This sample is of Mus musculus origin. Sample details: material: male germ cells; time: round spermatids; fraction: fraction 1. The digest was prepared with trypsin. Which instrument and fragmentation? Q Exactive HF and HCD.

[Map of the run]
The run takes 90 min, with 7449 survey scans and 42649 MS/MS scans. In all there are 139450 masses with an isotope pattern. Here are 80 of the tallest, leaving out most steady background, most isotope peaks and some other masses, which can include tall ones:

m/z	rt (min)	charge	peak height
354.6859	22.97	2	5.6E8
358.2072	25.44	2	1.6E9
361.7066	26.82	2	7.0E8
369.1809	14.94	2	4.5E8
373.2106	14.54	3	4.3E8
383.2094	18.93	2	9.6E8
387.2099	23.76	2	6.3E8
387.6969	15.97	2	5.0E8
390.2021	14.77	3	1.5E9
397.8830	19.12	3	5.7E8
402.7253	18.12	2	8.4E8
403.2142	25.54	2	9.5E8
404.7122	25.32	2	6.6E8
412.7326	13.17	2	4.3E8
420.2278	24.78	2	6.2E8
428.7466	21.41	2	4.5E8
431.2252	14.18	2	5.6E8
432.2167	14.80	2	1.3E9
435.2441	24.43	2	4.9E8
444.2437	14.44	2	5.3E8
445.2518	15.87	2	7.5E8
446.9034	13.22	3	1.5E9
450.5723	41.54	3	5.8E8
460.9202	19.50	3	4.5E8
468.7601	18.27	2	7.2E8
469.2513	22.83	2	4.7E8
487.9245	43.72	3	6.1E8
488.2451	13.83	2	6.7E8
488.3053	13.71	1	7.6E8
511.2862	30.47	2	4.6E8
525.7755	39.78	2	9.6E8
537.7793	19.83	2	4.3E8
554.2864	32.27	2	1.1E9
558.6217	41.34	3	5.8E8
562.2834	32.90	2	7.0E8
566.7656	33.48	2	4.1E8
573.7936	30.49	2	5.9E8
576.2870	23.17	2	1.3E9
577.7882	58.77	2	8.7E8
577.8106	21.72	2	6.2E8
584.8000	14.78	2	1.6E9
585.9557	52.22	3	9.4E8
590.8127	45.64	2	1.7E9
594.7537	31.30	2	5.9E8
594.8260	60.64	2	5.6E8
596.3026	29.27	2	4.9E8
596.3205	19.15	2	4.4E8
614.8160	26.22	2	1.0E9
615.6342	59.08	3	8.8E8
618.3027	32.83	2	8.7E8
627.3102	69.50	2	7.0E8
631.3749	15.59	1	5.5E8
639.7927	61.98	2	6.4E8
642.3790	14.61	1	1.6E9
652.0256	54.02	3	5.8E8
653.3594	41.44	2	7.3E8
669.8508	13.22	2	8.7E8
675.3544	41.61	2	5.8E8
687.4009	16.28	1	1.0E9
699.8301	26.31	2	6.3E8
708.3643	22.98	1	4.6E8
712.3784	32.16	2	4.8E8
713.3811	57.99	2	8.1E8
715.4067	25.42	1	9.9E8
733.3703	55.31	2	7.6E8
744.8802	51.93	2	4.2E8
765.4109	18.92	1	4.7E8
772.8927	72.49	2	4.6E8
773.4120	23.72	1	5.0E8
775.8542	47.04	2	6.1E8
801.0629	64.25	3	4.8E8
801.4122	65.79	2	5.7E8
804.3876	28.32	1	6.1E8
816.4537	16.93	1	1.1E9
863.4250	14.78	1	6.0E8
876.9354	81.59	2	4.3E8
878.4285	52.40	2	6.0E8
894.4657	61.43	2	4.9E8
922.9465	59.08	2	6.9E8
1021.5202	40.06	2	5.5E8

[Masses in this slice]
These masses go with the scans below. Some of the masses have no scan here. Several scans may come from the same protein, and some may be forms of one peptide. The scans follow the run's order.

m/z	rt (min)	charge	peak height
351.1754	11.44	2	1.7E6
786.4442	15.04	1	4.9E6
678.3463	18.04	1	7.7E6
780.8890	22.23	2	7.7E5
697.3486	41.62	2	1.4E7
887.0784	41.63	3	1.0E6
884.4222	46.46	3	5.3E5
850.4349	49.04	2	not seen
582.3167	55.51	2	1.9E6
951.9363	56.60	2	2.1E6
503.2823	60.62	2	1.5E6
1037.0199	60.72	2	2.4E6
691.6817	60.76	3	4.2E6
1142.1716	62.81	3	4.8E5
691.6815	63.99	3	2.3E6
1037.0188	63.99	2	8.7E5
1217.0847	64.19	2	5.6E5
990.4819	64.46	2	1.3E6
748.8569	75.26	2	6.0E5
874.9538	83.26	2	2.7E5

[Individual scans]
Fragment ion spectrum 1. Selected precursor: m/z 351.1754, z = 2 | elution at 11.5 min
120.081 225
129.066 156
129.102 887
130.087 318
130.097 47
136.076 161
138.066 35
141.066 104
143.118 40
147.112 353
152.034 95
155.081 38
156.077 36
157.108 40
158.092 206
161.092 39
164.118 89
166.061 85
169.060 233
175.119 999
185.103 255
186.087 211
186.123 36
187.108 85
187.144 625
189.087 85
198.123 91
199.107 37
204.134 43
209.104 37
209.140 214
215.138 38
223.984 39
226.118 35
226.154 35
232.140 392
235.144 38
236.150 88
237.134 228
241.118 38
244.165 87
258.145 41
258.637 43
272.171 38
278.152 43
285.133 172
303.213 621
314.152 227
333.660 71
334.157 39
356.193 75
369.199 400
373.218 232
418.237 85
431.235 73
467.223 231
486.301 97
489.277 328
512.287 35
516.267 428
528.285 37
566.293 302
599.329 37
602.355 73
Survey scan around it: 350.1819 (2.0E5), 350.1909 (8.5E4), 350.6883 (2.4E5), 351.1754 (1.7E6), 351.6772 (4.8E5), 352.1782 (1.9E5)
Candidate: no reliable match

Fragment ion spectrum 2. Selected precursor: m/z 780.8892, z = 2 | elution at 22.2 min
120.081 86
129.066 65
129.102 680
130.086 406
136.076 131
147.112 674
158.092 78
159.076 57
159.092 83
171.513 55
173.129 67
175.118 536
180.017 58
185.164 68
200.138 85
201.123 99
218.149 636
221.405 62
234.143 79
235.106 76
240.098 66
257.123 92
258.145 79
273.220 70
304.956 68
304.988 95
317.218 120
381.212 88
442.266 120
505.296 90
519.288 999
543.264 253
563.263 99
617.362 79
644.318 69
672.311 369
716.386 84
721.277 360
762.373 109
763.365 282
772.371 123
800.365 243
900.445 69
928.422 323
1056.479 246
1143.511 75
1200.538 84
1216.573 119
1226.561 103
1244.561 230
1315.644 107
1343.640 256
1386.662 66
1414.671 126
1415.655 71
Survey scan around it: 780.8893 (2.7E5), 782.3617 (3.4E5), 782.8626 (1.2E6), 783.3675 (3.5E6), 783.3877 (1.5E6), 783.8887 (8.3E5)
Candidate: REAWEQQQSTVAK
How sure: very high, 99%
Alternative assignments: none found
Fragment ions:
120.081 86 unassigned
129.066 65 unassigned
129.102 680 y1-H2O
130.086 406 y1-NH3
136.076 131 unassigned
147.112 674 y1
158.092 78 unassigned
159.076 57 unassigned
159.092 83 immonium W
171.513 55 unassigned
173.129 67 unassigned
175.118 536 unassigned
180.017 58 unassigned
185.164 68 unassigned
200.138 85 y2-H2O
201.123 99 y2-NH3
218.149 636 y2
221.405 62 unassigned
234.143 79 unassigned
235.106 76 unassigned
240.098 66 unassigned
257.123 92 int(QQ)
258.145 79 unassigned
273.220 70 unassigned
304.956 68 unassigned
304.988 95 unassigned
317.218 120 y3
381.212 88 y7++
442.266 120 unassigned
505.296 90 y5
519.288 999 unassigned
543.264 253 b4
563.263 99 unassigned
617.362 79 unassigned
644.318 69 unassigned
672.311 369 b5
716.386 84 unassigned
721.277 360 unassigned
762.373 109 unassigned
763.365 282 unassigned
772.371 123 p-NH3++
800.365 243 b6
900.445 69 unassigned
928.422 323 b7
1056.479 246 b8
1143.511 75 b9
1200.538 84 unassigned
1216.573 119 a10
1226.561 103 b10-H2O
1244.561 230 b10
1315.644 107 unassigned
1343.640 256 b11
1386.662 66 y12-H2O
1414.671 126 b12
1415.655 71 unassigned

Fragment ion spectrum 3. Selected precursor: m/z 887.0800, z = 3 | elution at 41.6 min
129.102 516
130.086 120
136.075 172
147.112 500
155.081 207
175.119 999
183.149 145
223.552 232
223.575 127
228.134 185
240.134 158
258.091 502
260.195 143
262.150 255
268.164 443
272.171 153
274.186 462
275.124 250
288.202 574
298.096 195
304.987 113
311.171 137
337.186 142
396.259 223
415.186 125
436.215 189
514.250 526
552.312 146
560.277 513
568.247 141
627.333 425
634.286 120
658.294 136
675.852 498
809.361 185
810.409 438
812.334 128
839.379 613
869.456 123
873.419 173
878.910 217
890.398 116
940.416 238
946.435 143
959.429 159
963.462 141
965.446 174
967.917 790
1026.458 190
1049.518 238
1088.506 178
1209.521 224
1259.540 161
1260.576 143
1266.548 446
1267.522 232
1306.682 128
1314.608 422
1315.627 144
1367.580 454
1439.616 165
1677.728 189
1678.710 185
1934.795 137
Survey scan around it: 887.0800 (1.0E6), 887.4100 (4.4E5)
Candidate: ATQGPLGVPC(cam)PAAATGPGDQHDGAQER isolated at M+1
How sure: high, 90%
Alternative assignments: none found
Fragment ions:
129.102 516 unassigned
130.086 120 unassigned
136.075 172 unassigned
147.112 500 unassigned
155.081 207 b2-H2O
175.119 999 y1
183.149 145 unassigned
223.552 232 unassigned
223.575 127 unassigned
228.134 185 unassigned
240.134 158 int(PAA)
258.091 502 unassigned
260.195 143 unassigned
262.150 255 unassigned
268.164 443 int(GPL)
272.171 153 unassigned
274.186 462 unassigned
275.124 250 unassigned
288.202 574 unassigned
298.096 195 unassigned
304.987 113 unassigned
311.171 137 int(PAAA)
337.186 142 unassigned
396.259 223 unassigned
415.186 125 y3-NH3
436.215 189 unassigned
514.250 526 unassigned
552.312 146 unassigned
560.277 513 y5
568.247 141 unassigned
627.333 425 unassigned
634.286 120 unassigned
658.294 136 unassigned
675.852 498 unassigned
809.361 185 unassigned
810.409 438 unassigned
812.334 128 unassigned
839.379 613 y17++
869.456 123 unassigned
873.419 173 unassigned
878.910 217 unassigned
890.398 116 unassigned
940.416 238 y8
946.435 143 unassigned
959.429 159 y19-NH3++
963.462 141 b10-H2O
965.446 174 unassigned
967.917 790 y19++
1026.458 190 unassigned
1049.518 238 unassigned
1088.506 178 unassigned
1209.521 224 y11
1259.540 161 unassigned
1260.576 143 unassigned
1266.548 446 y12
1267.522 232 unassigned
1306.682 128 unassigned
1314.608 422 unassigned
1315.627 144 unassigned
1367.580 454 y13
1439.616 165 unassigned
1677.728 189 y17
1678.710 185 unassigned
1934.795 137 unassigned

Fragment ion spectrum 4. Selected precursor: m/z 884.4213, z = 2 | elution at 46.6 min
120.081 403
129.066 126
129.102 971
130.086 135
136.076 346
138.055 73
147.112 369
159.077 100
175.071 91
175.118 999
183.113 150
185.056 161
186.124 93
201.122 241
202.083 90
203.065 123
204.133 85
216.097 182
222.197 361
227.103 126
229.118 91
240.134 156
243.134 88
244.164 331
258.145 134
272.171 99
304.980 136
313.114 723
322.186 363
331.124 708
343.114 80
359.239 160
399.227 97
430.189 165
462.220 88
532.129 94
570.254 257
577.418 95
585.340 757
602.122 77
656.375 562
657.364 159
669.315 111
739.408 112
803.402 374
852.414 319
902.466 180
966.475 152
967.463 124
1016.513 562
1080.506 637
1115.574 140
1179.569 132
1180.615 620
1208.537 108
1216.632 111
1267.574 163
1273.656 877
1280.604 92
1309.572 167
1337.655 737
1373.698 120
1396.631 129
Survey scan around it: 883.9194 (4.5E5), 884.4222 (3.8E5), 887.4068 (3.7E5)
Candidate: DSQVGTVNYM(ox)APEAIR isolated at M+1
How sure: very high, 99%
Alternative assignments: none found
Fragment ions:
120.081 403 unassigned
129.066 126 unassigned
129.102 971 unassigned
130.086 135 unassigned
136.076 346 immonium Y
138.055 73 unassigned
147.112 369 unassigned
159.077 100 int(GT)
175.071 91 a2
175.118 999 y1
183.113 150 int(TV-H2O)
185.056 161 b2-H2O
186.124 93 unassigned
201.122 241 int(TV)
202.083 90 unassigned
203.065 123 b2
204.133 85 unassigned
216.097 182 int(SQ)
222.197 361 unassigned
227.103 126 int(PE)
229.118 91 unassigned
240.134 156 int(VGT-H2O)
243.134 88 unassigned
244.164 331 unassigned
258.145 134 int(VGT)
272.171 99 unassigned
304.980 136 unassigned
313.114 723 b3-H2O
322.186 363 unassigned
331.124 708 b3
343.114 80 unassigned
359.239 160 y3
399.227 97 unassigned
430.189 165 b4
462.220 88 unassigned
532.129 94 unassigned
570.254 257 b6-H2O
577.418 95 unassigned
585.340 757 y5
602.122 77 unassigned
656.375 562 y6
657.364 159 unassigned
669.315 111 b7-H2O
739.408 112 y7-CH4SO
803.402 374 y7
852.414 319 unassigned
902.466 180 y8-CH4SO
966.475 152 y8
967.463 124 unassigned
1016.513 562 y9-CH4SO
1080.506 637 y9
1115.574 140 y10-CH4SO
1179.569 132 y10
1180.615 620 unassigned
1208.537 108 unassigned
1216.632 111 y11-CH4SO
1267.574 163 unassigned
1273.656 877 y12-CH4SO
1280.604 92 unassigned
1309.572 167 unassigned
1337.655 737 y12
1373.698 120 unassigned
1396.631 129 unassigned

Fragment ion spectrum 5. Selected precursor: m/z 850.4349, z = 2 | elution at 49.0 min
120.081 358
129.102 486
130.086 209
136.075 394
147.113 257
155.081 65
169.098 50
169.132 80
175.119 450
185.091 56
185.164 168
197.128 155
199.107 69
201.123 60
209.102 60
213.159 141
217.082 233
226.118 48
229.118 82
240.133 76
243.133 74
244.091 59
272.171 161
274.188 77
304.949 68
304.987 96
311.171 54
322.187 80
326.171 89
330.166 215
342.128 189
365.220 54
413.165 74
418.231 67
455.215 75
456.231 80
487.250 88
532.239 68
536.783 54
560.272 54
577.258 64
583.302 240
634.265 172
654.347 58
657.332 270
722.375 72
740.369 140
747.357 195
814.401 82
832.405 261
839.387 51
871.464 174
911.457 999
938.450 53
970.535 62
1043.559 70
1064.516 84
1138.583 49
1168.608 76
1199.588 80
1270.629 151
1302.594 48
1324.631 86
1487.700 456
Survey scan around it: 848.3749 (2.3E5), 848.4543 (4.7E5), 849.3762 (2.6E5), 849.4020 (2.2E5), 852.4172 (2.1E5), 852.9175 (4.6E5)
Candidate: VLYGENLPPQDAEVR
How sure: very high, 99%
Alternative assignments: none found
Fragment ions:
120.081 358 unassigned
129.102 486 unassigned
130.086 209 unassigned
136.075 394 immonium Y
147.113 257 unassigned
155.081 65 unassigned
169.098 50 unassigned
169.132 80 unassigned
175.119 450 y1
185.091 56 unassigned
185.164 168 a2
197.128 155 unassigned
199.107 69 unassigned
201.123 60 unassigned
209.102 60 unassigned
213.159 141 b2
217.082 233 unassigned
226.118 48 unassigned
229.118 82 unassigned
240.133 76 unassigned
243.133 74 unassigned
244.091 59 unassigned
272.171 161 unassigned
274.188 77 y2
304.949 68 unassigned
304.987 96 unassigned
311.171 54 unassigned
322.187 80 unassigned
326.171 89 unassigned
330.166 215 unassigned
342.128 189 unassigned
365.220 54 unassigned
413.165 74 unassigned
418.231 67 unassigned
455.215 75 unassigned
456.231 80 y8++
487.250 88 unassigned
532.239 68 unassigned
536.783 54 unassigned
560.272 54 unassigned
577.258 64 unassigned
583.302 240 unassigned
634.265 172 unassigned
654.347 58 unassigned
657.332 270 unassigned
722.375 72 unassigned
740.369 140 unassigned
747.357 195 unassigned
814.401 82 y7
832.405 261 unassigned
839.387 51 unassigned
871.464 174 unassigned
911.457 999 y8
938.450 53 unassigned
970.535 62 unassigned
1043.559 70 unassigned
1064.516 84 unassigned
1138.583 49 y10
1168.608 76 unassigned
1199.588 80 unassigned
1270.629 151 unassigned
1302.594 48 unassigned
1324.631 86 y12
1487.700 456 y13

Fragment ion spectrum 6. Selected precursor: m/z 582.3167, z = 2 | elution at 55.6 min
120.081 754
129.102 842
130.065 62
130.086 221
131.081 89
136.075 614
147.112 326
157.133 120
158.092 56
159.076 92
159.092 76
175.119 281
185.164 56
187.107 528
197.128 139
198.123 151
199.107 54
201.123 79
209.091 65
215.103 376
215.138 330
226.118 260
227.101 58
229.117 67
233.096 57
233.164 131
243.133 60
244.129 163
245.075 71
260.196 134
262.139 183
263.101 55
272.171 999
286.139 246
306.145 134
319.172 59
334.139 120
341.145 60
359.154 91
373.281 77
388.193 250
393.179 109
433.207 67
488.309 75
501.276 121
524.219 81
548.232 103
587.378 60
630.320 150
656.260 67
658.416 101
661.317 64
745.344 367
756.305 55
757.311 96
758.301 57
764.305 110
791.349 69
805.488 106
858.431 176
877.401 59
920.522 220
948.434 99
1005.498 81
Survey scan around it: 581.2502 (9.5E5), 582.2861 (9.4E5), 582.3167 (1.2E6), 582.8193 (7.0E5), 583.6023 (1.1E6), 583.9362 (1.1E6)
Candidate: N(deam)KDFAVDIIK
How sure: very high, 98%
Alternative assignments: none found
Fragment ions:
120.081 754 immonium F
129.102 842 y1-H2O
130.065 62 unassigned
130.086 221 y1-NH3
131.081 89 unassigned
136.075 614 unassigned
147.112 326 y1
157.133 120 unassigned
158.092 56 unassigned
159.076 92 unassigned
159.092 76 unassigned
175.119 281 unassigned
185.164 56 unassigned
187.107 528 unassigned
197.128 139 unassigned
198.123 151 unassigned
199.107 54 unassigned
201.123 79 unassigned
209.091 65 unassigned
215.103 376 unassigned
215.138 330 unassigned
226.118 260 b2-H2O
227.101 58 b2-NH3
229.117 67 unassigned
233.096 57 unassigned
233.164 131 unassigned
243.133 60 unassigned
244.129 163 b2
245.075 71 unassigned
260.196 134 y2
262.139 183 unassigned
263.101 55 unassigned
272.171 999 unassigned
286.139 246 int(AVD)
306.145 134 unassigned
319.172 59 unassigned
334.139 120 int(DFA)
341.145 60 b3-H2O
359.154 91 b3
373.281 77 y3
388.193 250 unassigned
393.179 109 unassigned
433.207 67 int(DFAV)
488.309 75 y4
501.276 121 unassigned
524.219 81 unassigned
548.232 103 unassigned
587.378 60 y5
630.320 150 unassigned
656.260 67 unassigned
658.416 101 y6
661.317 64 unassigned
745.344 367 unassigned
756.305 55 unassigned
757.311 96 unassigned
758.301 57 unassigned
764.305 110 unassigned
791.349 69 b7
805.488 106 y7
858.431 176 unassigned
877.401 59 unassigned
920.522 220 y8
948.434 99 unassigned
1005.498 81 unassigned

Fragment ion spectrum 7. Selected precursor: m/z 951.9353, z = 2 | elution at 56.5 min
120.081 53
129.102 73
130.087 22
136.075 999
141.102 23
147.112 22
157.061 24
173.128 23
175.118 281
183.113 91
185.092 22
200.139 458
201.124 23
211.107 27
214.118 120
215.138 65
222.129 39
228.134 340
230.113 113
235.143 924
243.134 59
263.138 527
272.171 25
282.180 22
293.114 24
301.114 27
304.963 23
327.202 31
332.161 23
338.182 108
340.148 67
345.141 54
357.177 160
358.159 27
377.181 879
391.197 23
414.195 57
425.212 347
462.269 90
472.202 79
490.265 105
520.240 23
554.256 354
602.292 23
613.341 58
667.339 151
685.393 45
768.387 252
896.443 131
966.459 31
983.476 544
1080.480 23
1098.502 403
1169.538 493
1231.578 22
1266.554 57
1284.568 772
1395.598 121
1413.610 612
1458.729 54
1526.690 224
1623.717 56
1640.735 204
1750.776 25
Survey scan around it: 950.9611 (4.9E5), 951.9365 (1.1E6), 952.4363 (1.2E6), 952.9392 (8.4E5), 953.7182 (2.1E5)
Candidate: YVNLEDADSQTIESYR
How sure: very high, 99%
Alternative assignments: none found
Fragment ions:
120.081 53 unassigned
129.102 73 unassigned
130.087 22 unassigned
136.075 999 immonium Y
141.102 23 unassigned
147.112 22 unassigned
157.061 24 unassigned
173.128 23 unassigned
175.118 281 y1
183.113 91 unassigned
185.092 22 unassigned
200.139 458 int(NL-CO)
201.124 23 unassigned
211.107 27 unassigned
214.118 120 int(VN)
215.138 65 int(TI)
222.129 39 unassigned
228.134 340 int(NL)
230.113 113 int(QT)
235.143 924 a2
243.134 59 int(LE)
263.138 527 b2
272.171 25 unassigned
282.180 22 unassigned
293.114 24 unassigned
301.114 27 unassigned
304.963 23 unassigned
327.202 31 int(VNL)
332.161 23 unassigned
338.182 108 y2
340.148 67 int(LED-H2O)
345.141 54 unassigned
357.177 160 int(NLE)
358.159 27 int(LED)
377.181 879 b3
391.197 23 unassigned
414.195 57 unassigned
425.212 347 y3
462.269 90 a4
472.202 79 int(NLED)
490.265 105 b4
520.240 23 unassigned
554.256 354 y4
602.292 23 unassigned
613.341 58 unassigned
667.339 151 y5
685.393 45 unassigned
768.387 252 y6
896.443 131 y7
966.459 31 y8-NH3
983.476 544 y8
1080.480 23 unassigned
1098.502 403 y9
1169.538 493 y10
1231.578 22 unassigned
1266.554 57 y11-H2O
1284.568 772 y11
1395.598 121 y12-H2O
1413.610 612 y12
1458.729 54 unassigned
1526.690 224 y13
1623.717 56 y14-NH3
1640.735 204 y14
1750.776 25 unassigned

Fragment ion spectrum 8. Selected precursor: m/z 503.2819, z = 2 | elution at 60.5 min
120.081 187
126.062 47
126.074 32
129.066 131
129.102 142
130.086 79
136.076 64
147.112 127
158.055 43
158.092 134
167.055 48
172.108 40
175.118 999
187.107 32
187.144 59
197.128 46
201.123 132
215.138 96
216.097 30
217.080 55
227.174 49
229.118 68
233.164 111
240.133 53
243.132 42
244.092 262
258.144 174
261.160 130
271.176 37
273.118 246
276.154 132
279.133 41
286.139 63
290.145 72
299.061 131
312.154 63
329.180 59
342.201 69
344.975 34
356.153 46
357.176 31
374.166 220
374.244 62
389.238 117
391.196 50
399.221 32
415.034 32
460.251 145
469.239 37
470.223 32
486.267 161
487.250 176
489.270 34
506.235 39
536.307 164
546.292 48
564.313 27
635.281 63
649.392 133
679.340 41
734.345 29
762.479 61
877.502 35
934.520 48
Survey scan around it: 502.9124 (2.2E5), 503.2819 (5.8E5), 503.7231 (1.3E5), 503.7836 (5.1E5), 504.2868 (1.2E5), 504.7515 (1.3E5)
Candidate: AGDLLFIEK
How sure: very high, 99%
Alternative assignments: none found
Fragment ions:
120.081 187 immonium F
126.062 47 unassigned
126.074 32 unassigned
129.066 131 b2
129.102 142 y1-H2O
130.086 79 y1-NH3
136.076 64 unassigned
147.112 127 y1
158.055 43 unassigned
158.092 134 unassigned
167.055 48 unassigned
172.108 40 unassigned
175.118 999 unassigned
187.107 32 unassigned
187.144 59 unassigned
197.128 46 unassigned
201.123 132 unassigned
215.138 96 unassigned
216.097 30 a3
217.080 55 unassigned
227.174 49 unassigned
229.118 68 unassigned
233.164 111 unassigned
240.133 53 unassigned
243.132 42 unassigned
244.092 262 b3
258.144 174 y2-H2O
261.160 130 unassigned
271.176 37 unassigned
273.118 246 unassigned
276.154 132 y2
279.133 41 unassigned
286.139 63 int(GDL)
290.145 72 unassigned
299.061 131 unassigned
312.154 63 unassigned
329.180 59 a4
342.201 69 int(DLL)
344.975 34 unassigned
356.153 46 unassigned
357.176 31 b4
374.166 220 unassigned
374.244 62 int(LLF)
389.238 117 y3
391.196 50 unassigned
399.221 32 int(GDLL)
415.034 32 unassigned
460.251 145 unassigned
469.239 37 unassigned
470.223 32 unassigned
486.267 161 unassigned
487.250 176 unassigned
489.270 34 int(DLLF)
506.235 39 unassigned
536.307 164 y4
546.292 48 unassigned
564.313 27 unassigned
635.281 63 unassigned
649.392 133 y5
679.340 41 unassigned
734.345 29 unassigned
762.479 61 y6
877.502 35 y7
934.520 48 y8

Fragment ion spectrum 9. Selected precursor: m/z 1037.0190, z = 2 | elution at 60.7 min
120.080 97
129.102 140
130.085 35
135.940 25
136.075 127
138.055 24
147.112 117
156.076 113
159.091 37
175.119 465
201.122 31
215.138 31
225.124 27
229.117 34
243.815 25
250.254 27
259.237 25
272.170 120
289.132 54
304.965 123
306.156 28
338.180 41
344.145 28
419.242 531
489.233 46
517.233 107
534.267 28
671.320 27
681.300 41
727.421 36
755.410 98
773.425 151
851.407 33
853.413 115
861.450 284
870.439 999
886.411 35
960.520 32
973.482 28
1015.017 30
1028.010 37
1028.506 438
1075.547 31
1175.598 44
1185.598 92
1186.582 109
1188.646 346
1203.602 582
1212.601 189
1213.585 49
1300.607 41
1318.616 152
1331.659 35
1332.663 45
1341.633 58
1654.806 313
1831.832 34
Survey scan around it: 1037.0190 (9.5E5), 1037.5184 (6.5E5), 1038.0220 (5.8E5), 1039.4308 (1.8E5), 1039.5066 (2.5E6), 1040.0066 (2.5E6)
Candidate: RLQQTQN(deam)QVDEVVDIMR
How sure: very high, 99%
Alternative assignments: none found
Fragment ions:
120.080 97 unassigned
129.102 140 unassigned
130.085 35 unassigned
135.940 25 unassigned
136.075 127 unassigned
138.055 24 unassigned
147.112 117 unassigned
156.076 113 unassigned
159.091 37 unassigned
175.119 465 y1
201.122 31 int(EV-CO)
215.138 31 unassigned
225.124 27 unassigned
229.117 34 int(EV)
243.815 25 unassigned
250.254 27 unassigned
259.237 25 unassigned
272.170 120 unassigned
289.132 54 y2-NH3
304.965 123 unassigned
306.156 28 y2
338.180 41 unassigned
344.145 28 int(VDE)
419.242 531 y3
489.233 46 unassigned
517.233 107 unassigned
534.267 28 y4
671.320 27 b11++
681.300 41 unassigned
727.421 36 a6
755.410 98 b6
773.425 151 unassigned
851.407 33 unassigned
853.413 115 b7-NH3
861.450 284 y7
870.439 999 b7
886.411 35 unassigned
960.520 32 unassigned
973.482 28 unassigned
1015.017 30 unassigned
1028.010 37 p-H2O++
1028.506 438 p-NH3++
1075.547 31 y9
1175.598 44 unassigned
1185.598 92 y10-H2O
1186.582 109 y10-NH3
1188.646 346 unassigned
1203.602 582 y10
1212.601 189 b10
1213.585 49 unassigned
1300.607 41 y11-H2O
1318.616 152 y11
1331.659 35 unassigned
1332.663 45 unassigned
1341.633 58 b11
1654.806 313 b14
1831.832 34 unassigned

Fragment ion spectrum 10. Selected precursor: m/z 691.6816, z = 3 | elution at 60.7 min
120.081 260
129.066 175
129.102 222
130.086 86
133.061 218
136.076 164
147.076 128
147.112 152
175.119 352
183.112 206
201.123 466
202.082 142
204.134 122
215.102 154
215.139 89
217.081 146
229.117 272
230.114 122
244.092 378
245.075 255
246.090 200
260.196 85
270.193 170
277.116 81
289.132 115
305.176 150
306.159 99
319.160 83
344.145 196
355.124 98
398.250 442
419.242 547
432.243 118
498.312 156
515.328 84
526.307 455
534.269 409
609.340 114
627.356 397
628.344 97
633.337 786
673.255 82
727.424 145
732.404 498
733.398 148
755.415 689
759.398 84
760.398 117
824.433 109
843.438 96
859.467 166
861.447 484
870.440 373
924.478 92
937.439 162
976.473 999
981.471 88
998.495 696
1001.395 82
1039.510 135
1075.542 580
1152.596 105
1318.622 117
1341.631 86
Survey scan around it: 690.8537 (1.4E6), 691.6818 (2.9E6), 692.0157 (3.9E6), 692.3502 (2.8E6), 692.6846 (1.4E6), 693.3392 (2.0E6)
The same neutral mass as scan 9, at another charge and at about the same time. Recurring here: scan 9's b11, y1, y2, y3, y4, y7, y9 and y11.
Candidate: RLQQTQN(deam)QVDEVVDIMR
How sure: very high, 99%
Alternative assignments: none found
Fragment ions:
120.081 260 unassigned
129.066 175 unassigned
129.102 222 unassigned
130.086 86 unassigned
133.061 218 unassigned
136.076 164 unassigned
147.076 128 unassigned
147.112 152 unassigned
175.119 352 y1
183.112 206 unassigned
201.123 466 int(EV-CO)
202.082 142 unassigned
204.134 122 unassigned
215.102 154 int(VD)
215.139 89 unassigned
217.081 146 int(DE-CO)
229.117 272 int(EV)
230.114 122 int(QT)
244.092 378 int(QN(deam))
245.075 255 int(DE)
246.090 200 unassigned
260.196 85 unassigned
270.193 170 b2
277.116 81 unassigned
289.132 115 y2-NH3
305.176 150 b5-H2O++
306.159 99 y2
319.160 83 unassigned
344.145 196 int(VDE)
355.124 98 unassigned
398.250 442 b3
419.242 547 y3
432.243 118 unassigned
498.312 156 a4
515.328 84 unassigned
526.307 455 b4
534.269 409 y4
609.340 114 b5-H2O
627.356 397 b5
628.344 97 unassigned
633.337 786 y5
673.255 82 unassigned
727.424 145 unassigned
732.404 498 y6
733.398 148 unassigned
755.415 689 b6
759.398 84 unassigned
760.398 117 unassigned
824.433 109 unassigned
843.438 96 y7-H2O
859.467 166 unassigned
861.447 484 y7
870.440 373 b7
924.478 92 unassigned
937.439 162 unassigned
976.473 999 y8
981.471 88 b8-NH3
998.495 696 b8
1001.395 82 unassigned
1039.510 135 unassigned
1075.542 580 y9
1152.596 105 unassigned
1318.622 117 y11
1341.631 86 b11

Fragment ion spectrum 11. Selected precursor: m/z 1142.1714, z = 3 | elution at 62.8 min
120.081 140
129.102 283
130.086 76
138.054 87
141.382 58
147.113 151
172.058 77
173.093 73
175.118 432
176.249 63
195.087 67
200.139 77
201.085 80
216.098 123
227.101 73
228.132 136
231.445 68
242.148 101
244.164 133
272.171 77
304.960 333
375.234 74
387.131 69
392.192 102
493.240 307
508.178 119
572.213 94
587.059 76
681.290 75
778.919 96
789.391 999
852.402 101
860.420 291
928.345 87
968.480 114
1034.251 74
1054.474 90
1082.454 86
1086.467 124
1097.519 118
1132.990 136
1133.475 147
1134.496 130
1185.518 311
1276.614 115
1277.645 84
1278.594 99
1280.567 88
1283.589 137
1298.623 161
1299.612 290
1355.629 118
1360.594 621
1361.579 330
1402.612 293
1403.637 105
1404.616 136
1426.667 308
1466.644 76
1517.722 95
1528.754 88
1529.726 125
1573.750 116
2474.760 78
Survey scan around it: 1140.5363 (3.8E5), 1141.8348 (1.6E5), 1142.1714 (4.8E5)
Candidate: AEEEDLRNEVLQFNTNC(cam)PEC(cam)NAPAQTNMK isolated at M+2
How sure: high, 90%
Alternative assignments: none found
Fragment ions:
120.081 140 immonium F
129.102 283 y1-H2O
130.086 76 y1-NH3
138.054 87 unassigned
141.382 58 unassigned
147.113 151 y1
172.058 77 unassigned
173.093 73 a2
175.118 432 unassigned
176.249 63 unassigned
195.087 67 unassigned
200.139 77 unassigned
201.085 80 b2
216.098 123 unassigned
227.101 73 unassigned
228.132 136 unassigned
231.445 68 unassigned
242.148 101 unassigned
244.164 133 unassigned
272.171 77 unassigned
304.960 333 unassigned
375.234 74 unassigned
387.131 69 int(C(cam)PE)
392.192 102 y3
493.240 307 y4
508.178 119 unassigned
572.213 94 int(PEC(cam)NA)
587.059 76 unassigned
681.290 75 unassigned
778.919 96 unassigned
789.391 999 y7
852.402 101 unassigned
860.420 291 y8
928.345 87 unassigned
968.480 114 unassigned
1034.251 74 unassigned
1054.474 90 unassigned
1082.454 86 unassigned
1086.467 124 b9
1097.519 118 unassigned
1132.990 136 unassigned
1133.475 147 unassigned
1134.496 130 y10
1185.518 311 b10
1276.614 115 unassigned
1277.645 84 unassigned
1278.594 99 unassigned
1280.567 88 unassigned
1283.589 137 unassigned
1298.623 161 b11
1299.612 290 unassigned
1355.629 118 unassigned
1360.594 621 y12
1361.579 330 unassigned
1402.612 293 unassigned
1403.637 105 unassigned
1404.616 136 unassigned
1426.667 308 b12
1466.644 76 unassigned
1517.722 95 unassigned
1528.754 88 unassigned
1529.726 125 unassigned
1573.750 116 b13
2474.760 78 unassigned

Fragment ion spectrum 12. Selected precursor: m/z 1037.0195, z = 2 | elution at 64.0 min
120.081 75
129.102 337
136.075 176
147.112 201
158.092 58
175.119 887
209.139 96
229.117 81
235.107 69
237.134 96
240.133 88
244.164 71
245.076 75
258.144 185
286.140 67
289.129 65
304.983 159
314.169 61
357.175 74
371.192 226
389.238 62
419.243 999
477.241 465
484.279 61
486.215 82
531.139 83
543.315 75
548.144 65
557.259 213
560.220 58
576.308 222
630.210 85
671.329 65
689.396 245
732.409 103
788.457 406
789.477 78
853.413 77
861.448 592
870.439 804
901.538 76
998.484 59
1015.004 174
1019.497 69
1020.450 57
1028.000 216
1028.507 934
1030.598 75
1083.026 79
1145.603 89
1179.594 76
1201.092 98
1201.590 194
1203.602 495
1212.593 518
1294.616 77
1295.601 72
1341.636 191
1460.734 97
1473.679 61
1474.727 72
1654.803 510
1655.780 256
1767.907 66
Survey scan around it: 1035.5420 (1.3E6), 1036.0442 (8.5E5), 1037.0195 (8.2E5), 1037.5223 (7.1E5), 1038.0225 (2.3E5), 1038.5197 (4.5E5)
Same precursor as scan 9, but 3 min later. The peaks in common include that scan's b10, b11, b11++, b14, y1, y3, y7 and y10.
Candidate: RLQQTQN(deam)QVDEVVDIMR
How sure: high, 90%
Alternative assignments: none found
Fragment ions:
120.081 75 unassigned
129.102 337 unassigned
136.075 176 unassigned
147.112 201 unassigned
158.092 58 y1-NH3
175.119 887 y1
209.139 96 unassigned
229.117 81 int(EV)
235.107 69 unassigned
237.134 96 unassigned
240.133 88 unassigned
244.164 71 unassigned
245.076 75 int(DE)
258.144 185 unassigned
286.140 67 unassigned
289.129 65 y2-NH3
304.983 159 unassigned
314.169 61 int(VVD)
357.175 74 unassigned
371.192 226 unassigned
389.238 62 unassigned
419.243 999 y3
477.241 465 unassigned
484.279 61 unassigned
486.215 82 unassigned
531.139 83 unassigned
543.315 75 unassigned
548.144 65 unassigned
557.259 213 unassigned
560.220 58 unassigned
576.308 222 unassigned
630.210 85 unassigned
671.329 65 b11++
689.396 245 unassigned
732.409 103 y6
788.457 406 unassigned
789.477 78 unassigned
853.413 77 b7-NH3
861.448 592 y7
870.439 804 b7
901.538 76 unassigned
998.484 59 unassigned
1015.004 174 unassigned
1019.497 69 unassigned
1020.450 57 unassigned
1028.000 216 unassigned
1028.507 934 p-NH3++
1030.598 75 unassigned
1083.026 79 unassigned
1145.603 89 unassigned
1179.594 76 unassigned
1201.092 98 unassigned
1201.590 194 unassigned
1203.602 495 y10
1212.593 518 b10
1294.616 77 unassigned
1295.601 72 unassigned
1341.636 191 b11
1460.734 97 unassigned
1473.679 61 unassigned
1474.727 72 unassigned
1654.803 510 b14
1655.780 256 unassigned
1767.907 66 unassigned

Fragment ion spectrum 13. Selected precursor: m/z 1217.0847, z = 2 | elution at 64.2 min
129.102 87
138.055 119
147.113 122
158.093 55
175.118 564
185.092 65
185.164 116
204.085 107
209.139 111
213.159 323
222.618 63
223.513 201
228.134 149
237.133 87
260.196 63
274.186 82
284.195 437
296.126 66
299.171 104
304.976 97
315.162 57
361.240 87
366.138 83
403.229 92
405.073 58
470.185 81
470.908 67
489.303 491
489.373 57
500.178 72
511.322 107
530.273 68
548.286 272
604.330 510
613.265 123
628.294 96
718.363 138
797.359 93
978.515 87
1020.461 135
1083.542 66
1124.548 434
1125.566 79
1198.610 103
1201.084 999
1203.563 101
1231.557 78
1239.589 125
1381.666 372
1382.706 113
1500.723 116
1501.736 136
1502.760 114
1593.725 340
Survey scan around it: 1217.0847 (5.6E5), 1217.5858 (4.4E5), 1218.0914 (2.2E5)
Candidate: VIAINVDDPDAAN(deam)YKDISDVER
How sure: high, 90%
Alternative assignments: none found
Fragment ions:
129.102 87 unassigned
138.055 119 unassigned
147.113 122 unassigned
158.093 55 y1-NH3
175.118 564 y1
185.092 65 unassigned
185.164 116 a2
204.085 107 unassigned
209.139 111 unassigned
213.159 323 b2
222.618 63 unassigned
223.513 201 unassigned
228.134 149 unassigned
237.133 87 unassigned
260.196 63 unassigned
274.186 82 unassigned
284.195 437 b3
296.126 66 unassigned
299.171 104 int(AIN)
304.976 97 unassigned
315.162 57 unassigned
361.240 87 unassigned
366.138 83 unassigned
403.229 92 y3
405.073 58 unassigned
470.185 81 int(PDAAN(deam))
470.908 67 unassigned
489.303 491 unassigned
489.373 57 unassigned
500.178 72 unassigned
511.322 107 b5
530.273 68 unassigned
548.286 272 unassigned
604.330 510 unassigned
613.265 123 unassigned
628.294 96 unassigned
718.363 138 y6
797.359 93 y14++
978.515 87 unassigned
1020.461 135 unassigned
1083.542 66 unassigned
1124.548 434 y9
1125.566 79 unassigned
1198.610 103 unassigned
1201.084 999 unassigned
1203.563 101 unassigned
1231.557 78 unassigned
1239.589 125 y10
1381.666 372 y12
1382.706 113 unassigned
1500.723 116 unassigned
1501.736 136 unassigned
1502.760 114 unassigned
1593.725 340 y14

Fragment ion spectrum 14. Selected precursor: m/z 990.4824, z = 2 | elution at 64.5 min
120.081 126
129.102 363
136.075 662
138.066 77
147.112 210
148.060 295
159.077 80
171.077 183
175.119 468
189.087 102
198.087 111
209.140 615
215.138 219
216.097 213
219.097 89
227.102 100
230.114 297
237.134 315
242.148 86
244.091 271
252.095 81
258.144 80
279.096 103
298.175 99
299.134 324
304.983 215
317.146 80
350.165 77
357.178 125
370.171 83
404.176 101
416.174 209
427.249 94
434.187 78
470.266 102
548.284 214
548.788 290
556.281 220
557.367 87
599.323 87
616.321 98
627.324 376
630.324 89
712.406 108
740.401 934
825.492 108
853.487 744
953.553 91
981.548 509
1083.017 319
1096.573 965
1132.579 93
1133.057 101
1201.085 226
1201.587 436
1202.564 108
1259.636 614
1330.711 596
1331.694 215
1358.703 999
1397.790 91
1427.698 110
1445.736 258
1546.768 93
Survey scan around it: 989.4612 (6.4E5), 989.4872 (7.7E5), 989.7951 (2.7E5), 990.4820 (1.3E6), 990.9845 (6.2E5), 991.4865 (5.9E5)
Candidate: no reliable match

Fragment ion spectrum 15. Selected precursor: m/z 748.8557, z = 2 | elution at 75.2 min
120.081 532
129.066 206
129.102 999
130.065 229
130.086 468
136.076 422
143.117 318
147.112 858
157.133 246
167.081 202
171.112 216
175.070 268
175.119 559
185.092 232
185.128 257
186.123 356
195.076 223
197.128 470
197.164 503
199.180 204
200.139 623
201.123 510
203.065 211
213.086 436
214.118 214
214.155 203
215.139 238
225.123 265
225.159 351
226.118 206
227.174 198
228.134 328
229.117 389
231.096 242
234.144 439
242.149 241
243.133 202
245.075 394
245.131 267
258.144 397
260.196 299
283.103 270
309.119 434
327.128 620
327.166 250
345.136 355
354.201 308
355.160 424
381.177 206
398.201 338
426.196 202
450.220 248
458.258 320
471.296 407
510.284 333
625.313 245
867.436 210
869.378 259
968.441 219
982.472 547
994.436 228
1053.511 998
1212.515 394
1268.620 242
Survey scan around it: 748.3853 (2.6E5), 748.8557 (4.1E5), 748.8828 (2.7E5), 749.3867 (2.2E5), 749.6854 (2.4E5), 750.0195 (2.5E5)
Candidate: ETNVADEIDSYLK
How sure: very high, 99%
Alternative assignments: none found
Fragment ions:
120.081 532 unassigned
129.066 206 unassigned
129.102 999 y1-H2O
130.065 229 unassigned
130.086 468 y1-NH3
136.076 422 immonium Y
143.117 318 unassigned
147.112 858 y1
157.133 246 unassigned
167.081 202 unassigned
171.112 216 unassigned
175.070 268 unassigned
175.119 559 unassigned
185.092 232 unassigned
185.128 257 unassigned
186.123 356 unassigned
195.076 223 unassigned
197.128 470 unassigned
197.164 503 unassigned
199.180 204 unassigned
200.139 623 unassigned
201.123 510 unassigned
203.065 211 unassigned
213.086 436 b2-H2O
214.118 214 unassigned
214.155 203 unassigned
215.139 238 unassigned
225.123 265 unassigned
225.159 351 unassigned
226.118 206 unassigned
227.174 198 unassigned
228.134 328 unassigned
229.117 389 unassigned
231.096 242 b2
234.144 439 unassigned
242.149 241 unassigned
243.133 202 unassigned
245.075 394 unassigned
245.131 267 unassigned
258.144 397 unassigned
260.196 299 y2
283.103 270 unassigned
309.119 434 unassigned
327.128 620 b3-H2O
327.166 250 unassigned
345.136 355 b3
354.201 308 unassigned
355.160 424 unassigned
381.177 206 unassigned
398.201 338 unassigned
426.196 202 b4-H2O
450.220 248 unassigned
458.258 320 unassigned
471.296 407 unassigned
510.284 333 y4
625.313 245 y5
867.436 210 y7
869.378 259 unassigned
968.441 219 unassigned
982.472 547 y8
994.436 228 unassigned
1053.511 998 y9
1212.515 394 unassigned
1268.620 242 unassigned

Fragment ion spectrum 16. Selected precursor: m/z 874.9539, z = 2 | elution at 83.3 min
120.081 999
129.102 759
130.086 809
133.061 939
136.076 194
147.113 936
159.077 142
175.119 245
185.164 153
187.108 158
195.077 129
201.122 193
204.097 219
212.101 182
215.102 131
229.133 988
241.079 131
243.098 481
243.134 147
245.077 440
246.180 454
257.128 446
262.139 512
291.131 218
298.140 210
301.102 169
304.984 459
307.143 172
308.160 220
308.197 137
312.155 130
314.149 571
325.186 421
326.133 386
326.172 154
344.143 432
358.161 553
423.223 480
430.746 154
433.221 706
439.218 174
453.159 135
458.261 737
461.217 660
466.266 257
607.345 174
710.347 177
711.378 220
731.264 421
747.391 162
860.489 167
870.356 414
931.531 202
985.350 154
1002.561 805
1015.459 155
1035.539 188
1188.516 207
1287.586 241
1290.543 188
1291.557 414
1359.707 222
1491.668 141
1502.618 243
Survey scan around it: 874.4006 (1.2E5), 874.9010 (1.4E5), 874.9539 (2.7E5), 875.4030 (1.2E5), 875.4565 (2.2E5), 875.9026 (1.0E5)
Candidate: NPLPPLDLAALEDVSAN
How sure: very high, 99%
Alternative assignments: none found
Fragment ions:
120.081 999 unassigned
129.102 759 unassigned
130.086 809 unassigned
133.061 939 y1
136.076 194 unassigned
147.113 936 unassigned
159.077 142 unassigned
175.119 245 unassigned
185.164 153 unassigned
187.108 158 unassigned
195.077 129 b2-NH3
201.122 193 unassigned
204.097 219 y2
212.101 182 b2
215.102 131 unassigned
229.133 988 unassigned
241.079 131 unassigned
243.098 481 unassigned
243.134 147 unassigned
245.077 440 unassigned
246.180 454 unassigned
257.128 446 unassigned
262.139 512 unassigned
291.131 218 y3
298.140 210 unassigned
301.102 169 unassigned
304.984 459 unassigned
307.143 172 unassigned
308.160 220 b3-NH3
308.197 137 unassigned
312.155 130 unassigned
314.149 571 unassigned
325.186 421 b3
326.133 386 unassigned
326.172 154 unassigned
344.143 432 unassigned
358.161 553 unassigned
423.223 480 unassigned
430.746 154 unassigned
433.221 706 unassigned
439.218 174 unassigned
453.159 135 unassigned
458.261 737 unassigned
461.217 660 unassigned
466.266 257 unassigned
607.345 174 unassigned
710.347 177 unassigned
711.378 220 unassigned
731.264 421 unassigned
747.391 162 b7
860.489 167 b8
870.356 414 unassigned
931.531 202 b9
985.350 154 unassigned
1002.561 805 b10
1015.459 155 unassigned
1035.539 188 unassigned
1188.516 207 unassigned
1287.586 241 unassigned
1290.543 188 unassigned
1291.557 414 unassigned
1359.707 222 b13
1491.668 141 unassigned
1502.618 243 unassigned

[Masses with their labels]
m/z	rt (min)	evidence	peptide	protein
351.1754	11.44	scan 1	no label	-
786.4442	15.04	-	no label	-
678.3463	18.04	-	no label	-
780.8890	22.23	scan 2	REAWEQQQSTVAK	Nop9
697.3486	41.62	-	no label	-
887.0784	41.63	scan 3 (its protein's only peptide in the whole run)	ATQGPLGVPC(cam)PAAATGPGDQHDGAQER isolated at M+1	Syce1l (rests on one peptide)
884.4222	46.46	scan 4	DSQVGTVNYM(ox)APEAIR isolated at M+1	Ttk
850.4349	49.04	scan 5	VLYGENLPPQDAEVR	Ttk
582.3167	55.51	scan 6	N(deam)KDFAVDIIK	Ppa1
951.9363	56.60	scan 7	YVNLEDADSQTIESYR	Ttk
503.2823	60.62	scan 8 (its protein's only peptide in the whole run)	AGDLLFIEK	Chaf1a (rests on one peptide)
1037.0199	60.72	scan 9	RLQQTQN(deam)QVDEVVDIMR	Vamp3
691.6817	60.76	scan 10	RLQQTQN(deam)QVDEVVDIMR	Vamp3
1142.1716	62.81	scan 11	AEEEDLRNEVLQFNTNC(cam)PEC(cam)NAPAQTNMK isolated at M+2	Zpr1
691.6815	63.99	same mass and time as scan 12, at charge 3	RLQQTQN(deam)QVDEVVDIMR	Vamp3
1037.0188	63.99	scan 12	RLQQTQN(deam)QVDEVVDIMR	Vamp3
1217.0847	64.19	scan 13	VIAINVDDPDAAN(deam)YKDISDVER	Ppa1
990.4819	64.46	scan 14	no label	-
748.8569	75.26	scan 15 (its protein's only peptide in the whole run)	ETNVADEIDSYLK	Meiob (rests on one peptide)
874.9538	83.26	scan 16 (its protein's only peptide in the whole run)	NPLPPLDLAALEDVSAN	Uncharacterized protein C9orf40 homolog (Q8VCE4) (rests on one peptide)

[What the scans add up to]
- Scans 4, 5 and 7: 3 peptides of Dual specificity protein kinase TTK (Ttk, P35761). These scans cover residues 236-250, 553-568 and 680-695 of its 856 residues.
- Scans 6 and 13: 2 peptides of Inorganic pyrophosphatase (Ppa1, Q9D819). These scans cover residues 156-177 and 212-221 of its 289 residues.